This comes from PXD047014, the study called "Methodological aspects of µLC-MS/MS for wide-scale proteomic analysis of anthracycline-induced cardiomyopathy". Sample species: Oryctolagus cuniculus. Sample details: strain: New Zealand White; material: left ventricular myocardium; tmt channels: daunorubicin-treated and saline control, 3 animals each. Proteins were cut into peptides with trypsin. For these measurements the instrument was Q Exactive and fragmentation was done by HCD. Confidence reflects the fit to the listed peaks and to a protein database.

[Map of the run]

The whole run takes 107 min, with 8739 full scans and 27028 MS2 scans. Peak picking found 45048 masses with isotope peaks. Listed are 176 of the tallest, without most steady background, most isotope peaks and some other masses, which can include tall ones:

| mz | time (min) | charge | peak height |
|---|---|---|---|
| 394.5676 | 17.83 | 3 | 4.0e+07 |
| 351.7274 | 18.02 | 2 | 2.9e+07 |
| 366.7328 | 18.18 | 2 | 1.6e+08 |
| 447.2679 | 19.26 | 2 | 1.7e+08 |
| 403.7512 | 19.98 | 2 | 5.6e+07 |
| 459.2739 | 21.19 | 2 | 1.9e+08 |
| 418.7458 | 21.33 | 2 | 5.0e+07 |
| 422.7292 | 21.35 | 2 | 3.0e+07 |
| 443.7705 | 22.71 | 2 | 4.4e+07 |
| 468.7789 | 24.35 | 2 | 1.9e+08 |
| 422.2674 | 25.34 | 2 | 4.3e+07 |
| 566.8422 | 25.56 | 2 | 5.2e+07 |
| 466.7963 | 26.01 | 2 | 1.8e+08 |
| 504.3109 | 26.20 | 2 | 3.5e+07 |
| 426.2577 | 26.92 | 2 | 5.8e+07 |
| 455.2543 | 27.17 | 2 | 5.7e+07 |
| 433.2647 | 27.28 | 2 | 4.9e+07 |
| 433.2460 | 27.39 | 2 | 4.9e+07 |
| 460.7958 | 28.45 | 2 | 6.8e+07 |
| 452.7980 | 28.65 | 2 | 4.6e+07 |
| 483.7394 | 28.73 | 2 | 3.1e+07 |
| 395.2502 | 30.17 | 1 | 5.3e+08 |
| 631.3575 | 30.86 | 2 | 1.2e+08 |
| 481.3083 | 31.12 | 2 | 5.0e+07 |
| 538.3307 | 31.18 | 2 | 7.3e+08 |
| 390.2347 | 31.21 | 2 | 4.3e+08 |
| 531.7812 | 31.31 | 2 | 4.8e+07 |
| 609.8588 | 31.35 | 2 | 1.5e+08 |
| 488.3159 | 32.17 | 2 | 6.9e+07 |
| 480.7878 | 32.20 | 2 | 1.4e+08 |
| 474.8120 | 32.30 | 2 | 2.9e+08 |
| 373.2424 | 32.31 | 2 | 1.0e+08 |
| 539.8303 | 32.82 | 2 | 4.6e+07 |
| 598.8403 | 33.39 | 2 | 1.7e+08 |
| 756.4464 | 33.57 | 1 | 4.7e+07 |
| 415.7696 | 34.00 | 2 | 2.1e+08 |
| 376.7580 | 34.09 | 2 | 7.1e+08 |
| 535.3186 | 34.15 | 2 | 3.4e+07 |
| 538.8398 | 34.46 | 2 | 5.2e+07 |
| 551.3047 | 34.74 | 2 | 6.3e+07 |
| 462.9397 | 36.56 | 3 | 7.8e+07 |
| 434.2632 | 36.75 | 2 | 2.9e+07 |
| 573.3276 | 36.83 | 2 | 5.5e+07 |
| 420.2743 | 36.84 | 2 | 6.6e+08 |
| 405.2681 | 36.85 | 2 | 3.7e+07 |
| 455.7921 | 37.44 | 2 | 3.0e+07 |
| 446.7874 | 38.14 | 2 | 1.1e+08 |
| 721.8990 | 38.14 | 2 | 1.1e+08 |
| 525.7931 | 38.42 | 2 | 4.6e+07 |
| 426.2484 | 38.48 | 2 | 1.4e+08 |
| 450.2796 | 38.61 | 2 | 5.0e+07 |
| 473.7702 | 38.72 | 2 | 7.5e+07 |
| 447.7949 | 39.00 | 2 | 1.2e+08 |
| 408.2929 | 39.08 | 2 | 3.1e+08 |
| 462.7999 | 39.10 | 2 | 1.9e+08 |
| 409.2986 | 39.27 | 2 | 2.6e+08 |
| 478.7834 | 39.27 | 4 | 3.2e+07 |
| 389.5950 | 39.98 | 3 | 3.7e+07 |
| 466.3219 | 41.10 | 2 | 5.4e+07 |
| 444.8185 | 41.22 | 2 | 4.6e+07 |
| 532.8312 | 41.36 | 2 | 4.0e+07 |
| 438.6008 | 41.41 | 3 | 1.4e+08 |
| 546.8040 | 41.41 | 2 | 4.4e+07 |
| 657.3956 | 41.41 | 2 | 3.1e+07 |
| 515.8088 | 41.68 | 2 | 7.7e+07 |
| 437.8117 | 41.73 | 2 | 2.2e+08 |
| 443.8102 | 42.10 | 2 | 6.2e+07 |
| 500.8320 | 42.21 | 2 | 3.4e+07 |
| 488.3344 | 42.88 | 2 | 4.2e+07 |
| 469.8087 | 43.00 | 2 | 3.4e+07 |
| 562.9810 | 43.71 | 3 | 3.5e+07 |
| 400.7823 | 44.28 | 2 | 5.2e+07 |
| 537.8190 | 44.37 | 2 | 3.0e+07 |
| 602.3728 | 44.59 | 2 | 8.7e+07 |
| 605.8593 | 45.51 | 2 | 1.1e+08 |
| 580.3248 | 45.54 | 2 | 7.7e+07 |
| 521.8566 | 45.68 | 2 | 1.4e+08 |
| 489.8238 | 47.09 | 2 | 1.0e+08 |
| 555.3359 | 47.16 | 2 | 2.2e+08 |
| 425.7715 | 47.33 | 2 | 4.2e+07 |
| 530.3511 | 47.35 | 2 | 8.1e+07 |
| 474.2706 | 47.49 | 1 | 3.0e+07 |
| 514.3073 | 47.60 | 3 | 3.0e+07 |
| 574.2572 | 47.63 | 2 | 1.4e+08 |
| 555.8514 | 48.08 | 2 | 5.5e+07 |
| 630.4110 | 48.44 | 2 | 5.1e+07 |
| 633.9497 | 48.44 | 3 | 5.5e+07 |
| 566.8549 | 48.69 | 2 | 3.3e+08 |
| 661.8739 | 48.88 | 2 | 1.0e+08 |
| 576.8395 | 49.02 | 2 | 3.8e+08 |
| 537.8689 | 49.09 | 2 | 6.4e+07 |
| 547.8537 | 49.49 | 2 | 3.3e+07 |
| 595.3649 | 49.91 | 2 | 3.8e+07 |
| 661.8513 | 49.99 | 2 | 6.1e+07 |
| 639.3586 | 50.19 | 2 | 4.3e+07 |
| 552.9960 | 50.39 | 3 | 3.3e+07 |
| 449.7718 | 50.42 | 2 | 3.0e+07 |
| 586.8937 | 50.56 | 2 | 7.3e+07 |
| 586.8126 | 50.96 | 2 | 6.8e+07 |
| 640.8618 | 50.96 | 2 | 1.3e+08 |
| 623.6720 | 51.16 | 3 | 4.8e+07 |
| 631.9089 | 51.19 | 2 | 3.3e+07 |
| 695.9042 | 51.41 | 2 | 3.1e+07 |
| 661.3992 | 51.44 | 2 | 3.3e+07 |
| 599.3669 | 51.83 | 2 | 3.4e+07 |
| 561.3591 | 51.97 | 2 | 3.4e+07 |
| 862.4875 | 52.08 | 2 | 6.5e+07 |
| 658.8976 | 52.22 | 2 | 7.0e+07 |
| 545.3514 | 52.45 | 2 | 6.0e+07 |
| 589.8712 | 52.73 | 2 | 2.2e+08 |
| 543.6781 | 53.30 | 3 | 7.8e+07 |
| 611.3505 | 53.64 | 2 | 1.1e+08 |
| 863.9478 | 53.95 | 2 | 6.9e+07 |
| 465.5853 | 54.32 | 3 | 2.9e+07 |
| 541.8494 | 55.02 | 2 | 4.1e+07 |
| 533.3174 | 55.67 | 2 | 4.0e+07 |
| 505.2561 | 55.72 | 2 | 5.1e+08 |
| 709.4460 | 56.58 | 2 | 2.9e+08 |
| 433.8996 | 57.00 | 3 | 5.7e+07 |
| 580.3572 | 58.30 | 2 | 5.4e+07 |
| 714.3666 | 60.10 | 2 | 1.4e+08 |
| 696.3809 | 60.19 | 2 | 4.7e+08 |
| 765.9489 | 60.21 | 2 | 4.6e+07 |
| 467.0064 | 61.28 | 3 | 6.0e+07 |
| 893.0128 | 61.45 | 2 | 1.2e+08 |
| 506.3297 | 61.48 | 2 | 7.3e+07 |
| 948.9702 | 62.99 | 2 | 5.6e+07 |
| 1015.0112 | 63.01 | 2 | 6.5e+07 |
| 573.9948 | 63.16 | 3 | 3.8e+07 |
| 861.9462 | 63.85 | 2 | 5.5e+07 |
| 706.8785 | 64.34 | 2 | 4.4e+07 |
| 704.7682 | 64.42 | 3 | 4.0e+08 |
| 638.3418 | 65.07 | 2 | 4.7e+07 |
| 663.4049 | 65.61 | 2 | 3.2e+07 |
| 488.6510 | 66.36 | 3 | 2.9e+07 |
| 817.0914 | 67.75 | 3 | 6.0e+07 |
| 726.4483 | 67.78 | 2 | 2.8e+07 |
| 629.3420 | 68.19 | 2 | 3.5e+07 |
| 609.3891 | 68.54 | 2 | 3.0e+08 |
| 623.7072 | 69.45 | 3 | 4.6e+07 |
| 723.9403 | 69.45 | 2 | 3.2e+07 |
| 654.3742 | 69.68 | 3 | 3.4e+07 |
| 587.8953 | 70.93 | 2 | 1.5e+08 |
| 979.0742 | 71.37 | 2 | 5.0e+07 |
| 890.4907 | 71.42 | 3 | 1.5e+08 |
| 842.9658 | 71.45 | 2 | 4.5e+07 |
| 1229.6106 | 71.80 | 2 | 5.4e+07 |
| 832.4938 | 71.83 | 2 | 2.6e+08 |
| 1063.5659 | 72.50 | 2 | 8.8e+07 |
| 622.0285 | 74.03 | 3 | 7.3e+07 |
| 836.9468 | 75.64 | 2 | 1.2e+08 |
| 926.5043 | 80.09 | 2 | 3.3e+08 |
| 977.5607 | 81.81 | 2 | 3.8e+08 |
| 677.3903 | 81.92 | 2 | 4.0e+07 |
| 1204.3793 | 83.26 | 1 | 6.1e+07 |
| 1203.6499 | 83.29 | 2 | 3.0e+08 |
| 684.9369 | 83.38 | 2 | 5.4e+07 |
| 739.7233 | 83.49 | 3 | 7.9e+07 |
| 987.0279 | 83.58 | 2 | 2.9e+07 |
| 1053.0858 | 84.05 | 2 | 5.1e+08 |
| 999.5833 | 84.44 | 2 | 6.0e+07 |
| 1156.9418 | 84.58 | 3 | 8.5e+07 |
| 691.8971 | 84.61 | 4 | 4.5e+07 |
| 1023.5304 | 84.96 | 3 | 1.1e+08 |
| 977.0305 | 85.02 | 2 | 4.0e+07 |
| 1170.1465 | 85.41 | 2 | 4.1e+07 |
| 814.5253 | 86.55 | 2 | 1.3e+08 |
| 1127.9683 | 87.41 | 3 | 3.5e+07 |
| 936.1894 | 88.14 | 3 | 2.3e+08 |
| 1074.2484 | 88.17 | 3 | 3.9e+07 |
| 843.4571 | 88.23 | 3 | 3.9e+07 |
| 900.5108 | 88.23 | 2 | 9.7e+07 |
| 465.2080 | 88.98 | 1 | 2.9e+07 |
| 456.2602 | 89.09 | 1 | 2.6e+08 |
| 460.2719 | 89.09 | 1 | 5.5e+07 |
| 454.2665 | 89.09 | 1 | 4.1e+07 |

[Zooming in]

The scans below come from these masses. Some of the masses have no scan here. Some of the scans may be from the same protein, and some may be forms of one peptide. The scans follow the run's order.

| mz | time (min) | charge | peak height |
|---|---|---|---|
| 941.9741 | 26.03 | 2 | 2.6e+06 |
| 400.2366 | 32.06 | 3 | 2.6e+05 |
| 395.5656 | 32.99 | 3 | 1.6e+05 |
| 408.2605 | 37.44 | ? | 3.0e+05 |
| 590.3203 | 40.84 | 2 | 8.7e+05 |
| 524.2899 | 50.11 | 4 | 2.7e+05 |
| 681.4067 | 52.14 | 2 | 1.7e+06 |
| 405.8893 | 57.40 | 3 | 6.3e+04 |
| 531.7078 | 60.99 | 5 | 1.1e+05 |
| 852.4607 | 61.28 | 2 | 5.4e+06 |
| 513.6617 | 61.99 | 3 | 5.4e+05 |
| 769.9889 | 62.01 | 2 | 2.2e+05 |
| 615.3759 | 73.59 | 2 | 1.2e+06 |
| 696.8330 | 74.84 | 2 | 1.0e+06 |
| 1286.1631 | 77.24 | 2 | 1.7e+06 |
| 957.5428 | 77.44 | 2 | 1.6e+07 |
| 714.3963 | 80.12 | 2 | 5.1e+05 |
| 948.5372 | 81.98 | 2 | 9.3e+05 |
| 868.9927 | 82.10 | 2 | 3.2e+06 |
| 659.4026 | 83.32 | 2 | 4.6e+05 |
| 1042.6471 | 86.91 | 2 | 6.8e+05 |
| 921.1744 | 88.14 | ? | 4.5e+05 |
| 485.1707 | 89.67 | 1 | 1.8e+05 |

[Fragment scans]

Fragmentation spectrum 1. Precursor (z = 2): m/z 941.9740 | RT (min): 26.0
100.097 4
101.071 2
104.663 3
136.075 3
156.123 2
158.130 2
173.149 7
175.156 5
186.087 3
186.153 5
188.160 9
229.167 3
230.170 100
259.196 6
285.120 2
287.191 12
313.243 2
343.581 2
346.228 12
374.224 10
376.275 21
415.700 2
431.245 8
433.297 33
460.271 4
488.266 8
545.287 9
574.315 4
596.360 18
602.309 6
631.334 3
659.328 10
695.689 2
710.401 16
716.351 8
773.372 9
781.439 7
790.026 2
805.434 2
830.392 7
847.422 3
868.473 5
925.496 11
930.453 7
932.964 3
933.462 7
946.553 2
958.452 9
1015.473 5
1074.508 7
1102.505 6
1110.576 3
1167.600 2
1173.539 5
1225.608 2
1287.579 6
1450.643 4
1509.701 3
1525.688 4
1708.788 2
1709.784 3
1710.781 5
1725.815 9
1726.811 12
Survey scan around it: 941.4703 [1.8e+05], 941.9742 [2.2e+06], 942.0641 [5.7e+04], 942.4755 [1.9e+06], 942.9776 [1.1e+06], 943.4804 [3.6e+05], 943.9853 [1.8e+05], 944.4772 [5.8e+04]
Marked peaks: 101.071: imm. Q | 136.075: imm. Y | 186.087: internal GQ | 230.170: whole tag | 259.196: a(1) | 287.191: b(1) | 346.228: a(2) | 374.224: b(2) | 376.275: y(1) | 431.245: b(3) | 433.297: y(2) | 460.271: a(4) | 488.266: b(4) | 545.287: b(5) | 574.315: a(6) | 596.360: y(3) | 602.309: b(6) | 631.334: a(7) | 659.328: b(7) | 710.401: y(4) | 716.351: b(8) | 773.372: b(9) | 781.439: y(5) | 830.392: b(10) | 868.473: y(6) | 925.496: y(7) | 930.453: a(11) | 932.964: p-18^2 | 933.462: p-17^2 | 958.452: b(11) | 1015.473: b(12) | 1074.508: a(13) | 1102.505: b(13) | 1110.576: y(9) | 1167.600: y(10) | 1173.539: b(14) | 1287.579: b(15) | 1450.643: b(16)
Possible peptides:
  [+229.1629]-GSGGGGGGGGQGSANYGK[+229.1629] (almost certain)
From: Heterogeneous nuclear ribonucleoprotein A/B (HNRNPAB, A0A5F9DI38)

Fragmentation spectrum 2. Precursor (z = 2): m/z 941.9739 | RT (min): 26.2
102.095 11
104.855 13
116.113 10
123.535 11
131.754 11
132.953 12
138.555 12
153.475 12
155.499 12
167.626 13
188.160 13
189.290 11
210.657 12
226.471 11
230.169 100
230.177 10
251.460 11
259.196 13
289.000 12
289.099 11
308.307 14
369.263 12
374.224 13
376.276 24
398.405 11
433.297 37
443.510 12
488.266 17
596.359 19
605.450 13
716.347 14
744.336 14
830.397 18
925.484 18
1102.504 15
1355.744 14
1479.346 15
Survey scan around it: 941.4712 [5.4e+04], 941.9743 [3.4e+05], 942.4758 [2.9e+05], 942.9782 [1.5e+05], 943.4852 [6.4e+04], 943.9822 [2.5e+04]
Same precursor as scan 1 and at about the same time. Shared peaks include that scan's b(4), b(8), b(10), b(13), y(1), y(2), y(3) and y(7).
Marked peaks: 230.169: whole tag | 259.196: a(1) | 374.224: b(2) | 376.276: y(1) | 433.297: y(2) | 488.266: b(4) | 596.359: y(3) | 716.347: b(8) | 830.397: b(10) | 925.484: y(7) | 1102.504: b(13)
Possible peptides:
  [+229.1629]-GSGGGGGGGGQGSANYGK[+229.1629] (almost certain)
From: Heterogeneous nuclear ribonucleoprotein A/B (HNRNPAB, A0A5F9DI38)

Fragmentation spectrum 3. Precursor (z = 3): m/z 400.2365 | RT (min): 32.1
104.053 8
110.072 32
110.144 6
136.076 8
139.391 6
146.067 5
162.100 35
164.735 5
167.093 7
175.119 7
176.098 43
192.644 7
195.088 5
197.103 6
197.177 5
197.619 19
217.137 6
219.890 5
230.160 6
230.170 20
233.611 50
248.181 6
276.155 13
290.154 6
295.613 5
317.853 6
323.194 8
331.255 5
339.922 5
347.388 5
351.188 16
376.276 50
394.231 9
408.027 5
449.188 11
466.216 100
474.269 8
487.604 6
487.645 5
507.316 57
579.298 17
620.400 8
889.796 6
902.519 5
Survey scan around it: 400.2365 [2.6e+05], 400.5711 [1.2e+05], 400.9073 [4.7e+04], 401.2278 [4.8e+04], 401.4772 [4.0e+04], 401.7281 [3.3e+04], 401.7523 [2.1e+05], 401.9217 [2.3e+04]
Marked peaks: 104.053: imm. M | 110.072: imm. H | 167.093: b(3)-18^2 | 176.098: b(3)^2 | 195.088: internal GH | 197.103: b(2)-17 | 230.170: whole tag | 233.611: b(4)^2 | 290.154: b(5)^2 | 323.194: a(3) | 351.188: b(3) | 376.276: y(1) | 394.231: p-18^3 | 449.188: b(4)-17 | 466.216: b(4) | 507.316: y(2) | 579.298: b(5) | 620.400: y(3)
Possible peptides:
  RGHDLIMK[+229.1629] (almost certain)
From: DnaJ heat shock protein family (Hsp40) member A4 (DNAJA4, A0A5F9CH38)

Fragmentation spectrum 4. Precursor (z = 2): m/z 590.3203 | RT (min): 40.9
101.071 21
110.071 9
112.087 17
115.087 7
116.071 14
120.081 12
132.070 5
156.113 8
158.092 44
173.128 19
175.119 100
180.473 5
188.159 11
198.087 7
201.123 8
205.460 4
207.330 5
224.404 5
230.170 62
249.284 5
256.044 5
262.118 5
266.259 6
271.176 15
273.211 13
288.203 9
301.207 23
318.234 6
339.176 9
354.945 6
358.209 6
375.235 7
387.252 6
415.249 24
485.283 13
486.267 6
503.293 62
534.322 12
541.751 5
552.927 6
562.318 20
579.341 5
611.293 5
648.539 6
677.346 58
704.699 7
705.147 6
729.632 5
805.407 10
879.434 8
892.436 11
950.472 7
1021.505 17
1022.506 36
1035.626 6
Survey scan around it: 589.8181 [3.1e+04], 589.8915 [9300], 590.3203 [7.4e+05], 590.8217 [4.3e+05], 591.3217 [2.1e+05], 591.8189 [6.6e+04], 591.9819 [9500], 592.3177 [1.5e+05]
Marked peaks: 101.071: imm. Q | 112.087: imm. R-17 | 120.081: imm. F | 158.092: y(1)-17 | 173.128: internal SL-28 | 175.119: y(1) | 201.123: internal SL | 230.170: whole tag | 262.118: internal NF | 271.176: y(2)-17 | 273.211: a(1) | 288.203: y(2) | 301.207: b(1) | 358.209: y(3)-17 | 375.235: y(3) | 387.252: a(2) | 415.249: b(2) | 485.283: y(4)-18 | 486.267: y(4)-17 | 503.293: y(4) | 534.322: a(3) | 562.318: b(3) | 677.346: b(4) | 805.407: b(5) | 879.434: y(7) | 892.436: b(6)
Possible peptides:
  [+229.1629]-ANFDQSLR (almost certain)
From: Lipoyl synthase, mitochondrial (LIAS, G1SWJ3)

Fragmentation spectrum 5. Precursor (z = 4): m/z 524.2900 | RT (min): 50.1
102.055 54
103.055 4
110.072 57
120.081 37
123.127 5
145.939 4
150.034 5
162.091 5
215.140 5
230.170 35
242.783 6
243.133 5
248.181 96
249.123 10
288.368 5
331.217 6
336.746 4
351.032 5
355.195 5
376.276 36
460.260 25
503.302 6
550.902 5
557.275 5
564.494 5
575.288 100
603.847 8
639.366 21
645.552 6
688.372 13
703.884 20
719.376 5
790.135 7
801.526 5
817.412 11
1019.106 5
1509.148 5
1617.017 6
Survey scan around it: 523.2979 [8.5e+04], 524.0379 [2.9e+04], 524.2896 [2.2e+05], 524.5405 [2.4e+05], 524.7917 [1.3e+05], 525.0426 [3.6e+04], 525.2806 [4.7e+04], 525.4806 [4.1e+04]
Marked peaks: none
Possible peptides: unassigned

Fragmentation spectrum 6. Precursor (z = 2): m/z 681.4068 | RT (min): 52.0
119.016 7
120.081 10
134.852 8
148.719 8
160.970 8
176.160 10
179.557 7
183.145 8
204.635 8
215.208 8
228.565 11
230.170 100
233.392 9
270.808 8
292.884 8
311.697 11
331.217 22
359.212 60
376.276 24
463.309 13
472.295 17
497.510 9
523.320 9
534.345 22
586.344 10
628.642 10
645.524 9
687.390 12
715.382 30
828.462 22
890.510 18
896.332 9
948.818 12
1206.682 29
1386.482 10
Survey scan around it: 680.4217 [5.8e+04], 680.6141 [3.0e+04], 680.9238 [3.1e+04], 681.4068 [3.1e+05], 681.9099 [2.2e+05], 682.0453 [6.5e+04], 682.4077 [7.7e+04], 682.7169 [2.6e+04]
Marked peaks: 230.170: whole tag | 331.217: a(1) | 359.212: b(1) | 376.276: y(1) | 463.309: y(2) | 472.295: b(2) | 534.345: y(3) | 586.344: b(3) | 687.390: a(4) | 715.382: b(4) | 828.462: b(5) | 890.510: y(6)
Possible peptides:
  [+229.1629]-ELNELASK[+229.1629] (almost certain)
From: Complement C2 (C2, G1SS66)

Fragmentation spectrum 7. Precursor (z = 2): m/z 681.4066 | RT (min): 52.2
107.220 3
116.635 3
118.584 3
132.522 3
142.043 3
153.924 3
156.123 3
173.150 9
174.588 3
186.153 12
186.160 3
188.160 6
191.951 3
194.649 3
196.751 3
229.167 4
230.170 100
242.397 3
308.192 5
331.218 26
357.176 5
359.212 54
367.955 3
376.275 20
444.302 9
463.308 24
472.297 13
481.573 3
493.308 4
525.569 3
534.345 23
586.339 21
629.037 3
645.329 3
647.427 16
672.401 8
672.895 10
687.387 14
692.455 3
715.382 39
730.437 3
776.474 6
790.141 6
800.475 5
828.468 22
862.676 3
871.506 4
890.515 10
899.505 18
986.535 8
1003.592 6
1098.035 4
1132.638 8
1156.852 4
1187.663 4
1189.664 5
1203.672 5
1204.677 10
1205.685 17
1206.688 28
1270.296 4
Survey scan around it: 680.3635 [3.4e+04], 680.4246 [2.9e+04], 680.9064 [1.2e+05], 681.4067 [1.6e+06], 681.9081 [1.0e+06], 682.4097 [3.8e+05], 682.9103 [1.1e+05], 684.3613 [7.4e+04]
Same precursor as scan 6 and at about the same time. Shared peaks include scan 6's b(2), b(3), b(4), b(5), y(1), y(2), y(3) and y(6).
Marked peaks: 230.170: whole tag | 331.218: a(1) | 357.176: internal LNE | 359.212: b(1) | 376.275: y(1) | 444.302: a(2) | 463.308: y(2) | 472.297: b(2) | 534.345: y(3) | 586.339: b(3) | 647.427: y(4) | 672.401: p-18^2 | 672.895: p-17^2 | 687.387: a(4) | 715.382: b(4) | 776.474: y(5) | 800.475: a(5) | 828.468: b(5) | 871.506: a(6) | 890.515: y(6) | 899.505: b(6) | 986.535: b(7) | 1003.592: y(7)
Possible peptides:
  [+229.1629]-ELNELASK[+229.1629] (almost certain)
From: Complement C2 (C2, G1SS66)

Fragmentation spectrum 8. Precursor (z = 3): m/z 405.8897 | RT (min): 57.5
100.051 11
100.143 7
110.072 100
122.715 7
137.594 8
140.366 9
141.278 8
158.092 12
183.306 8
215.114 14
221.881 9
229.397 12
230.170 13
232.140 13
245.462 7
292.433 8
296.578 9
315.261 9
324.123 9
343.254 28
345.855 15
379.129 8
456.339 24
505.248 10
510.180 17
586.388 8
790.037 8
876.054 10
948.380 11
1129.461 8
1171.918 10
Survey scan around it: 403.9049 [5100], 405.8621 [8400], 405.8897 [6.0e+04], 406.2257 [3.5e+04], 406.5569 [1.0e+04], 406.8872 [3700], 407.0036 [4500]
Marked peaks: 110.072: imm. H | 158.092: y(1)-17 | 215.114: y(2)-17 | 230.170: whole tag | 232.140: y(2) | 315.261: a(1) | 324.123: y(5)^2 | 343.254: b(1) | 456.339: b(2) | 510.180: y(4)
Possible peptides:
  [+229.1629]-LLLHC[+45.9877]EGR (almost certain)
From: Cell adhesion molecule 3 (CADM3, A0A5F9DKY9)

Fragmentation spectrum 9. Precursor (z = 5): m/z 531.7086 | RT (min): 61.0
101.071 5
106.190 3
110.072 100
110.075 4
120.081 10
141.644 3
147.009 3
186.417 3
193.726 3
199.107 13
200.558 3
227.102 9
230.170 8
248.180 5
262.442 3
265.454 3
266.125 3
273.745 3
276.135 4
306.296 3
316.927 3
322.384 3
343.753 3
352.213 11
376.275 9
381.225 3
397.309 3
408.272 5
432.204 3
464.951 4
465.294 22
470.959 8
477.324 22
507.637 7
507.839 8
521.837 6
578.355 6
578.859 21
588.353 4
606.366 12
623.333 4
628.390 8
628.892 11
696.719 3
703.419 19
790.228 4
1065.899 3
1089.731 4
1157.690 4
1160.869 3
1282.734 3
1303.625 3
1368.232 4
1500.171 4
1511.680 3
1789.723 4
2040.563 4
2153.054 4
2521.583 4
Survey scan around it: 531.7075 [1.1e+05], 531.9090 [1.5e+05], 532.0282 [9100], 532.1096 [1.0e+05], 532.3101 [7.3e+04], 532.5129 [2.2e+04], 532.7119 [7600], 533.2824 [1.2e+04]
Marked peaks: 101.071: imm. Q | 110.072: imm. H | 120.081: imm. F | 199.107: internal PE-28 | 227.102: internal PE | 230.170: whole tag | 266.125: internal HQ | 276.135: internal QF | 343.753: b(2)^2 | 352.213: y(4)^2 | 376.275: y(1) | 408.272: b(3)^2 | 432.204: internal FFH | 464.951: b(8)^3 | 465.294: b(4)^2 | 477.324: y(2) | 507.637: b(9)^3 | 521.837: b(5)^2 | 578.859: b(6)^2 | 588.353: y(3)-18 | 606.366: y(3) | 623.333: y(8)-17^2 | 628.390: b(7)^2 | 628.892: b(7)^2 M+1 | 703.419: y(4)
Possible peptides:
  [+229.1629]-K[+229.1629]VENLNVHQFFHPETK[+229.1629] (almost certain)
From: Actin cross-linking family 7 (MACF1, A0A5F9DUI0)

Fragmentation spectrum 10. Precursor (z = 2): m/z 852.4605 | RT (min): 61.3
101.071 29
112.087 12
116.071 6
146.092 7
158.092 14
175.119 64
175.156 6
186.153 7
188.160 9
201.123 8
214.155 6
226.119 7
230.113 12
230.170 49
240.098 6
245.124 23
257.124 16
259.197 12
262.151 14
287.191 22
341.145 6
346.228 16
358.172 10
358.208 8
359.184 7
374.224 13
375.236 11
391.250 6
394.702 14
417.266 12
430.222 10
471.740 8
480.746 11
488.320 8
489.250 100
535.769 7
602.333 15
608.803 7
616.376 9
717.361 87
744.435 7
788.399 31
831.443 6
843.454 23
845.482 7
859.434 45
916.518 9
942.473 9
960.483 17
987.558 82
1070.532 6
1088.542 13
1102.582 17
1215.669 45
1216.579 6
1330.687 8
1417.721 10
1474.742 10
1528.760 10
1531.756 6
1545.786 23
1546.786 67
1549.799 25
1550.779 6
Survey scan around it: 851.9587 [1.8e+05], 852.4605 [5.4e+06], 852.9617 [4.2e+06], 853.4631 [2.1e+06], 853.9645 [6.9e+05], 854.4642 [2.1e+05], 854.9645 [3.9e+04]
Marked peaks: 101.071: imm. Q | 112.087: imm. R-17 | 158.092: y(1)-17 | 175.119: y(1) | 201.123: internal LS | 230.113: internal TQ | 230.170: whole tag | 245.124: y(2)-17 | 257.124: internal QQ | 259.197: a(1) | 262.151: y(2) | 287.191: b(1) | 346.228: a(2) | 358.172: internal TQQ | 358.208: y(3)-17 | 374.224: b(2) | 375.236: y(3) | 488.320: y(4) | 489.250: b(3) | 602.333: b(4) | 616.376: y(5) | 717.361: b(5) | 744.435: y(6) | 788.399: b(6) | 831.443: a(7) | 843.454: p-18^2 | 845.482: y(7) | 859.434: b(7) | 916.518: y(8) | 942.473: b(8)-18 | 960.483: b(8) | 987.558: y(9) | 1070.532: b(9)-18 | 1088.542: b(9) | 1102.582: y(10) | 1215.669: y(11) | 1330.687: y(12) | 1417.721: y(13)
Possible peptides:
  [+229.1629]-GSDLDAATQQLLSR (almost certain)
From: ATP synthase subunit alpha (ATP5F1A, G1SKT4)

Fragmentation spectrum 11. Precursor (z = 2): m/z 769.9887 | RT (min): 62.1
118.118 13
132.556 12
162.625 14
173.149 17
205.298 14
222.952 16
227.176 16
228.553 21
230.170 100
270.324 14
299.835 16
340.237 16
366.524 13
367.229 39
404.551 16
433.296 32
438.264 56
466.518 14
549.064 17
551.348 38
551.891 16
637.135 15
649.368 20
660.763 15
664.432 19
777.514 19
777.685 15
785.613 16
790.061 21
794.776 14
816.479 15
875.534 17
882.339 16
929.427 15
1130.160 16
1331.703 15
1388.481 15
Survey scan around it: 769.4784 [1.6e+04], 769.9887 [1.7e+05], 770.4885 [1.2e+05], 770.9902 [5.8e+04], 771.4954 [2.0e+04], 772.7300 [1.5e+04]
Marked peaks: 230.170: whole tag | 367.229: b(1) | 433.296: y(2) | 438.264: b(2) | 551.348: b(3) | 649.368: y(4) | 664.432: b(4) | 777.514: b(5) | 875.534: y(6)
Possible peptides:
  [+229.1629]-HAIILLTDGK[+229.1629] (almost certain)
From: Complement C2 (C2, G1SS66)

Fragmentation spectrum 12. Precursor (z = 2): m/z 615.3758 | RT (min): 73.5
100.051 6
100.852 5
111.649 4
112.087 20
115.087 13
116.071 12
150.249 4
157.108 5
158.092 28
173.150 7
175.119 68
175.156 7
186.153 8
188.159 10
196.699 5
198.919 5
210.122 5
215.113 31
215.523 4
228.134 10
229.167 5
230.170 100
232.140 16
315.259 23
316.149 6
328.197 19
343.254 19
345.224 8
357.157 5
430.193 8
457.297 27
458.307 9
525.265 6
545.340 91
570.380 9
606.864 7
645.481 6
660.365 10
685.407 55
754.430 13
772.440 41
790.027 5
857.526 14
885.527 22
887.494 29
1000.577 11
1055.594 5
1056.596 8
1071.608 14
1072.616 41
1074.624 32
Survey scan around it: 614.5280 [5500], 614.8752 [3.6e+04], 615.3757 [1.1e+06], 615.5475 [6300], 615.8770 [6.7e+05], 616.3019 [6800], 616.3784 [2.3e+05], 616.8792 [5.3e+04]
Marked peaks: 112.087: imm. R-17 | 157.108: y(1)-18 | 158.092: y(1)-17 | 175.119: y(1) | 215.113: y(2)-17 | 228.134: internal NL | 230.170: whole tag | 232.140: y(2) | 315.259: a(1) | 316.149: internal LDS | 328.197: y(3)-17 | 343.254: b(1) | 345.224: y(3) | 430.193: internal NLDS | 457.297: b(2) | 458.307: y(4) | 545.340: y(5) | 570.380: b(3) | 606.864: p-17^2 | 660.365: y(6) | 685.407: b(4) | 754.430: b(5)-18 | 772.440: b(5) | 857.526: a(6) | 885.527: b(6) | 887.494: y(8)
Possible peptides:
  [+229.1629]-LNLDSIIGR (almost certain)
From: Serine/threonine-protein phosphatase PP1-alpha catalytic subunit (PPP1CA, P62139)

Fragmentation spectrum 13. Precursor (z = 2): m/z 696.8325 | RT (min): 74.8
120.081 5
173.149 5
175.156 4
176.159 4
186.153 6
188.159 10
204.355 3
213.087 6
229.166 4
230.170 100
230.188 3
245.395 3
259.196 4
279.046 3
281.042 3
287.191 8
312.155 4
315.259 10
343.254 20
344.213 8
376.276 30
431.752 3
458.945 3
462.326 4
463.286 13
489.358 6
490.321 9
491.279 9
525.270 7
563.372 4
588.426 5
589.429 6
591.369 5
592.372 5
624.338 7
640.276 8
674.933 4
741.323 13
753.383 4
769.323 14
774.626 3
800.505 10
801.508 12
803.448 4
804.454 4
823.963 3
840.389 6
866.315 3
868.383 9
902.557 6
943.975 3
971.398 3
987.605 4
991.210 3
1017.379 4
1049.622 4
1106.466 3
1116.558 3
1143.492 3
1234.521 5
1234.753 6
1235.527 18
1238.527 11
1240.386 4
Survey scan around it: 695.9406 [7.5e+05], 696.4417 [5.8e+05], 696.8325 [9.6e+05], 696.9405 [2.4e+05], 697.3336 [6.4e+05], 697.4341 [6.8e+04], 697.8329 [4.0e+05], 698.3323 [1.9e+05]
Marked peaks: 120.081: imm. F | 230.170: whole tag | 259.196: a(1) | 287.191: b(1) | 344.213: b(2) | 376.276: y(1) | 463.286: a(3) | 491.279: b(3) | 525.270: y(2) | 624.338: y(3) | 640.276: b(4) | 741.323: a(5) | 753.383: y(4) | 769.323: b(5) | 840.389: a(6) | 868.383: b(6) | 1017.379: b(7) | 1106.466: y(7)
Possible peptides:
  [+229.1629]-GGFC[+45.9877]EVC[+45.9877]K[+229.1629] (almost certain)
From: Prosaposin (PSAP, A0A5F9C0Z4)

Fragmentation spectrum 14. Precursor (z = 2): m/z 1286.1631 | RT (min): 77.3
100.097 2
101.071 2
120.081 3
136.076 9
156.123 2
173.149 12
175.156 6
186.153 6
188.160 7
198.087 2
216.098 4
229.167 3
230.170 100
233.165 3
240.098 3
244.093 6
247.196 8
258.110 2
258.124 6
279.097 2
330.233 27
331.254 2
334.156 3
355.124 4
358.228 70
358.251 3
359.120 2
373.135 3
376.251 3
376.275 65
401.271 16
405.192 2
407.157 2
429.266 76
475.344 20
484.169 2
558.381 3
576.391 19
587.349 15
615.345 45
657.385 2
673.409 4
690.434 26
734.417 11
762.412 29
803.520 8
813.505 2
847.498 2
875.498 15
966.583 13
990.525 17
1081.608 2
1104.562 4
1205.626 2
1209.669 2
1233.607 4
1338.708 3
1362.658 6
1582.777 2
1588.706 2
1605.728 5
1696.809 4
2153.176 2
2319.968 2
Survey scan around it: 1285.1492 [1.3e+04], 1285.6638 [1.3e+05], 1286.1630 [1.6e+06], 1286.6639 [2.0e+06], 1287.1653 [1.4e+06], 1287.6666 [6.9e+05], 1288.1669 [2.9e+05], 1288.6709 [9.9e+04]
Marked peaks: 101.071: imm. Q | 120.081: imm. F | 136.076: imm. Y | 198.087: internal NT-18 | 216.098: internal NT | 230.170: whole tag | 240.098: internal EQ-18 | 244.093: internal NE | 258.110: internal EQ | 258.124: internal AW | 279.097: internal DY | 330.233: a(1) | 334.156: internal WF | 355.124: internal NEE-18 | 358.228: b(1) | 359.120: internal DNE | 373.135: internal NEE | 376.275: y(1) | 401.271: a(2) | 405.192: internal AWF | 407.157: internal QDY | 429.266: b(2) | 475.344: y(2) | 558.381: y(3)-18 | 576.391: y(3) | 587.349: a(3) | 615.345: b(3) | 673.409: y(4)-17 | 690.434: y(4) | 734.417: a(4) | 762.412: b(4) | 803.520: y(5) | 847.498: a(5) | 875.498: b(5) | 966.583: y(6) | 990.525: b(6) | 1081.608: y(7) | 1104.562: b(7) | 1209.669: y(8) | 1233.607: b(8) | 1338.708: y(9) | 1362.658: b(9) | 1588.706: b(11)-17 | 1605.728: b(11) | 1696.809: y(12)
Possible peptides:
  [+229.1629]-QAWFIDNEEQDYINTVK[+229.1629] (almost certain)
From: Annexin A1 (ANXA1, P51662)

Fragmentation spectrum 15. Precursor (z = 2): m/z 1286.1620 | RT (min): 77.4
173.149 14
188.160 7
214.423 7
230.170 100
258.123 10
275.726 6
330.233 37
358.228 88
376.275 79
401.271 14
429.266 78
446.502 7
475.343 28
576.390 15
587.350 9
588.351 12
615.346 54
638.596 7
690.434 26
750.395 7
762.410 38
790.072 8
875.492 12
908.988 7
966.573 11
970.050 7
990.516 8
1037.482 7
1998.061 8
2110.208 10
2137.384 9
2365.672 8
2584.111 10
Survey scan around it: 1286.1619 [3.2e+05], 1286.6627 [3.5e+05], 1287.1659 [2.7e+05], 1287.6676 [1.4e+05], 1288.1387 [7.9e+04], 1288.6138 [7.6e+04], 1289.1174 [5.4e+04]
Same precursor as scan 14 and at about the same time. Recurring here: scan 14's b(4), b(5), b(6), y(1), y(2), y(3), y(4) and y(6).
Marked peaks: 230.170: whole tag | 258.123: internal AW | 330.233: a(1) | 358.228: b(1) | 376.275: y(1) | 401.271: a(2) | 429.266: b(2) | 475.343: y(2) | 576.390: y(3) | 587.350: a(3) | 615.346: b(3) | 690.434: y(4) | 762.410: b(4) | 875.492: b(5) | 966.573: y(6) | 990.516: b(6)
Possible peptides:
  [+229.1629]-QAWFIDNEEQDYINTVK[+229.1629] (almost certain)
From: Annexin A1 (ANXA1, P51662)

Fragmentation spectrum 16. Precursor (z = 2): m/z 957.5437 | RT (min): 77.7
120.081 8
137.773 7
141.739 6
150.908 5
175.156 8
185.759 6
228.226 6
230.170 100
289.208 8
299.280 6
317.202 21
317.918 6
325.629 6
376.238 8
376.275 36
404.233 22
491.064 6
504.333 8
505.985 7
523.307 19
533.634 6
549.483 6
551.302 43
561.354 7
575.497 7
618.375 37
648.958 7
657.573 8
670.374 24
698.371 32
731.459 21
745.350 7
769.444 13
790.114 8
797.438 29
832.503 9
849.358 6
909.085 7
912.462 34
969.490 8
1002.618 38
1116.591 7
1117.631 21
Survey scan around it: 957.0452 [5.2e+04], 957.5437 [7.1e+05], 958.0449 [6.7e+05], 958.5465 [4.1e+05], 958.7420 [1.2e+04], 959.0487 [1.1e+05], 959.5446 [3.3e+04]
Marked peaks: 120.081: imm. F | 230.170: whole tag | 289.208: a(1) | 317.202: b(1) | 376.238: a(2) | 376.275: y(1) | 404.233: b(2) | 504.333: y(2) | 523.307: a(3) | 551.302: b(3) | 561.354: y(3) | 618.375: y(4) | 670.374: a(4) | 698.371: b(4) | 731.459: y(5) | 769.444: a(5) | 797.438: b(5) | 832.503: y(6) | 912.462: b(6) | 969.490: b(7) | 1002.618: y(8) | 1117.631: y(9)
Possible peptides:
  [+229.1629]-SSFFVN[+0.9840]GLTLGGQK[+229.1629] (almost certain)
From: Profilin (PFN1, G1SER8)

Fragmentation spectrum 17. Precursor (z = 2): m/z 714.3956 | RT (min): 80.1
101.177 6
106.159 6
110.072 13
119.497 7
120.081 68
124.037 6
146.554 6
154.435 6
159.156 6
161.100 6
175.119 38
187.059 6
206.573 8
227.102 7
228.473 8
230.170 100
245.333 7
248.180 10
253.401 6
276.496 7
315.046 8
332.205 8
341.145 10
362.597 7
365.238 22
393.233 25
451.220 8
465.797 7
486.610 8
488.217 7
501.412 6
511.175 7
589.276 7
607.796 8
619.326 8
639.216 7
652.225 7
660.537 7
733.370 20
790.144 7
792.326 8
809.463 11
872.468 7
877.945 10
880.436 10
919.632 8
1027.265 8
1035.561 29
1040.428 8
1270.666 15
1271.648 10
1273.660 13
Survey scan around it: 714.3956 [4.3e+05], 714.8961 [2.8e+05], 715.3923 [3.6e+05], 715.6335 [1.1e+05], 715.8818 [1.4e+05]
Marked peaks: 120.081: imm. F | 175.119: y(1) | 230.170: whole tag | 341.145: internal PEN | 365.238: a(1) | 393.233: b(1) | 619.326: b(3) | 733.370: b(4) | 809.463: y(6) | 880.436: b(5) | 1035.561: y(8)
Possible peptides:
  [+229.1629]-YPENFFLLR (about even)
From: Serine/threonine-protein phosphatase PP1-alpha catalytic subunit (PPP1CA, P62139) (or a close relative), if the peptide is right

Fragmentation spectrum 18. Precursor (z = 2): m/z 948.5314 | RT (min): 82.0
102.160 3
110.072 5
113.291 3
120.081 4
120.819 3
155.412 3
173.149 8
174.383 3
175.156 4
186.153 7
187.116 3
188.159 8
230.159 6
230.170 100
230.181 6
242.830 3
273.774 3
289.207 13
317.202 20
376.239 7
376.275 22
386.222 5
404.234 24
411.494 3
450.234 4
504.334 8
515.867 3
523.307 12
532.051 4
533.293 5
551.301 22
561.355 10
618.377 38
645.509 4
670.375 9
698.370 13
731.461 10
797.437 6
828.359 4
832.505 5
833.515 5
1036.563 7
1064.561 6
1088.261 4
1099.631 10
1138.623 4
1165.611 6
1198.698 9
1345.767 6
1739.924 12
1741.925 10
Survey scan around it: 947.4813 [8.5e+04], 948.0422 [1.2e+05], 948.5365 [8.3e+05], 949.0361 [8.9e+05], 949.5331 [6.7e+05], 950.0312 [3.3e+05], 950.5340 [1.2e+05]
Marked peaks: 120.081: imm. F | 230.170: whole tag | 289.207: a(1) | 317.202: b(1) | 376.239: a(2) | 376.275: y(1) | 386.222: b(2)-18 | 404.234: b(2) | 504.334: y(2) | 523.307: a(3) | 533.293: b(3)-18 | 551.301: b(3) | 561.355: y(3) | 618.377: y(4) | 670.375: a(4) | 698.370: b(4) | 731.461: y(5) | 797.437: b(5) | 832.505: y(6) | 1036.563: a(8) | 1064.561: b(8) | 1099.631: y(9) | 1165.611: b(9) | 1198.698: y(10) | 1345.767: y(11)
Possible peptides:
  [+229.1629]-SSFFVN[-17.0265]GLTLGGQK[+229.1629] (about even)
From: Profilin (PFN1, G1SER8), if the peptide is right

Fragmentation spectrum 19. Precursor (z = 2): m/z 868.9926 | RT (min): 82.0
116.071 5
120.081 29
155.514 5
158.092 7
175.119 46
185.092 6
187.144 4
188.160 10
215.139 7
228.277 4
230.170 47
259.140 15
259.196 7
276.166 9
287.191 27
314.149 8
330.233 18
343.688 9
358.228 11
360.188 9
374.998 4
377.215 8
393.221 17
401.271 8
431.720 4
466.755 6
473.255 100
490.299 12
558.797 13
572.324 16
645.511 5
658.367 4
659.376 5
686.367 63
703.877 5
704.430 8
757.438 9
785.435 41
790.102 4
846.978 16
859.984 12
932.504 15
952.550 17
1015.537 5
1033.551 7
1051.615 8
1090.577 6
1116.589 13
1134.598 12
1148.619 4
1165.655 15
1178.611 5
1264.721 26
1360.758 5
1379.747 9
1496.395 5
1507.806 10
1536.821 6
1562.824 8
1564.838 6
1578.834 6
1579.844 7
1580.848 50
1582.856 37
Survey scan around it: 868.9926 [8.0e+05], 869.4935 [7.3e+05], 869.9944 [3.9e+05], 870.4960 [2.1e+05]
Marked peaks: 120.081: imm. F | 158.092: y(1)-17 | 175.119: y(1) | 187.144: internal TI-28 | 215.139: internal TI | 230.170: whole tag | 259.140: y(2)-17 | 259.196: a(1) | 276.166: y(2) | 287.191: b(1) | 330.233: a(2) | 358.228: b(2) | 360.188: y(3)-17 | 377.215: y(3) | 473.255: b(3) | 490.299: y(4) | 572.324: b(4) | 658.367: a(5) | 686.367: b(5) | 704.430: y(6) | 757.438: a(6) | 785.435: b(6) | 859.984: p-18^2 | 932.504: b(7) | 952.550: y(8) | 1015.537: b(8)-18 | 1033.551: b(8) | 1051.615: y(9) | 1116.589: b(9)-18 | 1134.598: b(9) | 1165.655: y(10) | 1264.721: y(11) | 1360.758: b(11) | 1379.747: y(12)
Possible peptides:
  [+229.1629]-GADVNVFTTILTTR (almost certain)
From: Annexin A1 (ANXA1, P51662)

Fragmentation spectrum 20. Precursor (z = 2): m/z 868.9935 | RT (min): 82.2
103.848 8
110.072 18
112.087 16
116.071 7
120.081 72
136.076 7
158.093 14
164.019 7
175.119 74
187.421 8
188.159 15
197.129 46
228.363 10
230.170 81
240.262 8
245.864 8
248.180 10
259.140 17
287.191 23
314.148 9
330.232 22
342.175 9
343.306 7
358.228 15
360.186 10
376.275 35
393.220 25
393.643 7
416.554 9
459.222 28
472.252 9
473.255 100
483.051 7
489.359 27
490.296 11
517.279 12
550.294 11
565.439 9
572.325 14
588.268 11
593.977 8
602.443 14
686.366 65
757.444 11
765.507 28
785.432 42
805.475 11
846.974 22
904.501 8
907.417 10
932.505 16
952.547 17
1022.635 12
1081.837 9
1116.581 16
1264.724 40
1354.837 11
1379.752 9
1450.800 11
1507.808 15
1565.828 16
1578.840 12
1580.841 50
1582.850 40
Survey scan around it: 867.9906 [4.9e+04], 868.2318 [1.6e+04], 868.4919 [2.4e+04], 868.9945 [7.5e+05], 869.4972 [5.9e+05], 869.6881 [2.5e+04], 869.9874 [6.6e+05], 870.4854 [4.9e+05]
The same precursor as scan 19 and at about the same time. Shared peaks include scan 19's b(5), b(6), b(7), y(1), y(4), y(8), y(11) and y(12).
Marked peaks: 112.087: imm. R-17 | 120.081: imm. F | 158.093: y(1)-17 | 175.119: y(1) | 230.170: whole tag | 259.140: y(2)-17 | 287.191: b(1) | 330.232: a(2) | 358.228: b(2) | 360.186: y(3)-17 | 473.255: b(3) | 490.296: y(4) | 572.325: b(4) | 686.366: b(5) | 757.444: a(6) | 785.432: b(6) | 805.475: y(7) | 932.505: b(7) | 952.547: y(8) | 1116.581: b(9)-18 | 1264.724: y(11) | 1379.752: y(12) | 1450.800: y(13)
Possible peptides:
  [+229.1629]-GADVNVFTTILTTR (almost certain)
From: Annexin A1 (ANXA1, P51662)

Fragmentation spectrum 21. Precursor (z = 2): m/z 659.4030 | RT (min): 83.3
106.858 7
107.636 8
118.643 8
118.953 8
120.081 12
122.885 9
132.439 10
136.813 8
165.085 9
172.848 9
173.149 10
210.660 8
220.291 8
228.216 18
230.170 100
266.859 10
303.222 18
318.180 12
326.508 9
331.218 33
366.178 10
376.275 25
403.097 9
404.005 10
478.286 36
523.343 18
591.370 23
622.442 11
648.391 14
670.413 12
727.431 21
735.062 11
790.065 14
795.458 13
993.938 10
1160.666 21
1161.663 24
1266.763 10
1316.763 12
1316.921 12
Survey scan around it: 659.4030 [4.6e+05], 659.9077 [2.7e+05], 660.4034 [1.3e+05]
Marked peaks: 120.081: imm. F | 230.170: whole tag | 303.222: a(1) | 318.180: internal FLG | 331.218: b(1) | 376.275: y(1) | 478.286: b(2) | 523.343: y(2) | 591.370: b(3) | 648.391: b(4) | 670.413: y(3) | 727.431: y(4) | 795.458: b(5)
Possible peptides:
  [+229.1629]-TFLGFFK[+229.1629] (almost certain)
From: Cordon-bleu WH2 repeat protein (COBL, U3KMY8)

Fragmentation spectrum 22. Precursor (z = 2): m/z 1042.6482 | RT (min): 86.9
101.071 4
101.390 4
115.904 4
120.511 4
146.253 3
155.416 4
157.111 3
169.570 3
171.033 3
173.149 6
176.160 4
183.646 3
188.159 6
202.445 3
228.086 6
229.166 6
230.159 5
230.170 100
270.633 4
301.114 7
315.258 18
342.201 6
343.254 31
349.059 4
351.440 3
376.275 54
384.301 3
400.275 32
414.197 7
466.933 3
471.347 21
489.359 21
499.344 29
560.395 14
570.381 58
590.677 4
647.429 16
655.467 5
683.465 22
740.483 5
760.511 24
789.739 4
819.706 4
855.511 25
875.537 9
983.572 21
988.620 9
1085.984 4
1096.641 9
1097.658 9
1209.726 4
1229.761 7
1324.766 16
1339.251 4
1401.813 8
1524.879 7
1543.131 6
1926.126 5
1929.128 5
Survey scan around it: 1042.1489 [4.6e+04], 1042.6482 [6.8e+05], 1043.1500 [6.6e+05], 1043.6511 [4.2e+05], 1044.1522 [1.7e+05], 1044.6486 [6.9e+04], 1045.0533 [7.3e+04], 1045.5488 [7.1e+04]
Marked peaks: 101.071: imm. Q | 230.170: whole tag | 301.114: internal GDQ | 315.258: a(1) | 342.201: internal ILD | 343.254: b(1) | 376.275: y(1) | 400.275: b(2) | 414.197: internal IGDQ | 471.347: a(3) | 489.359: y(2) | 499.344: b(3) | 560.395: y(3) | 570.381: b(4) | 647.429: y(4) | 655.467: a(5) | 683.465: b(5) | 740.483: b(6) | 760.511: y(5) | 855.511: b(7) | 875.537: y(6) | 983.572: b(8) | 988.620: y(7) | 1229.761: y(9) | 1324.766: b(11) | 1401.813: y(11) | 1524.879: b(13)
Possible peptides:
  [+229.1629]-IGVAIGDQILDLSAIK[+229.1629] (highly likely)
From: Fumarylacetoacetase (FAH, G1SM91)

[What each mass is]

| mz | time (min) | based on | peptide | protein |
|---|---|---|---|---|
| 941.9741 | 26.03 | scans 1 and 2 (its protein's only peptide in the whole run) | [+229.1629]-GSGGGGGGGGQGSANYGK[+229.1629] | HNRNPAB (rests on one peptide) |
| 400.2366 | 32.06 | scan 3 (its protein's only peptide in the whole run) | RGHDLIMK[+229.1629] | DNAJA4 (rests on one peptide) |
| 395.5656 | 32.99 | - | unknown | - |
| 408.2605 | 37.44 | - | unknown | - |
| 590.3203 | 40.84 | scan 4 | [+229.1629]-ANFDQSLR | LIAS |
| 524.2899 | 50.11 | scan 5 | unknown | - |
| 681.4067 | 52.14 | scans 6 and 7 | [+229.1629]-ELNELASK[+229.1629] | Complement C2 (G1SS66) |
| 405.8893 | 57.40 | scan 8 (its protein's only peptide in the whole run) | [+229.1629]-LLLHC[+45.9877]EGR | CADM3 (rests on one peptide) |
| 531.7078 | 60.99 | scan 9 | [+229.1629]-K[+229.1629]VENLNVHQFFHPETK[+229.1629] | MACF1 |
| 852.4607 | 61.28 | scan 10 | [+229.1629]-GSDLDAATQQLLSR | ATP5F1A |
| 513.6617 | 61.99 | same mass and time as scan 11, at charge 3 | [+229.1629]-HAIILLTDGK[+229.1629] | Complement C2 (G1SS66) |
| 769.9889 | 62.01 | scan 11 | [+229.1629]-HAIILLTDGK[+229.1629] | Complement C2 (G1SS66) |
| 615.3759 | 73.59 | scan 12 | [+229.1629]-LNLDSIIGR | PPP1CA |
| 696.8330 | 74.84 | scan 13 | [+229.1629]-GGFC[+45.9877]EVC[+45.9877]K[+229.1629] | PSAP |
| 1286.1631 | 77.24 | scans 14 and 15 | [+229.1629]-QAWFIDNEEQDYINTVK[+229.1629] | ANXA1 |
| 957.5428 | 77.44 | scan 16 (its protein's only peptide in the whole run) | [+229.1629]-SSFFVN[+0.9840]GLTLGGQK[+229.1629] | PFN1 (rests on one peptide) |
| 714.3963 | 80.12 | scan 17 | [+229.1629]-YPENFFLLR (only a guess) | PPP1CA (or a close relative), if the peptide is right |
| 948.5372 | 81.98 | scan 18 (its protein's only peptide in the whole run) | [+229.1629]-SSFFVN[-17.0265]GLTLGGQK[+229.1629] (only a guess) | PFN1, if the peptide is right (rests on one peptide) |
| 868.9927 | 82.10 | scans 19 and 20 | [+229.1629]-GADVNVFTTILTTR | ANXA1 |
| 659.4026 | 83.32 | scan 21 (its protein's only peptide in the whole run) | [+229.1629]-TFLGFFK[+229.1629] | COBL (rests on one peptide) |
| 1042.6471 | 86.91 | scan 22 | [+229.1629]-IGVAIGDQILDLSAIK[+229.1629] | FAH |
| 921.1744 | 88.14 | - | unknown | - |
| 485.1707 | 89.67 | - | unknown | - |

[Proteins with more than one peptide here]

- Scans 6, 7 and 11: 2 peptides of Complement C2 (C2, G1SS66). These scans cover residues 368-377 and 421-428 of its 744 residues.
- Scans 14, 15, 19 and 20: 2 peptides of Annexin A1 (ANXA1, P51662). These scans cover residues 10-26 and 215-228 of its 346 residues.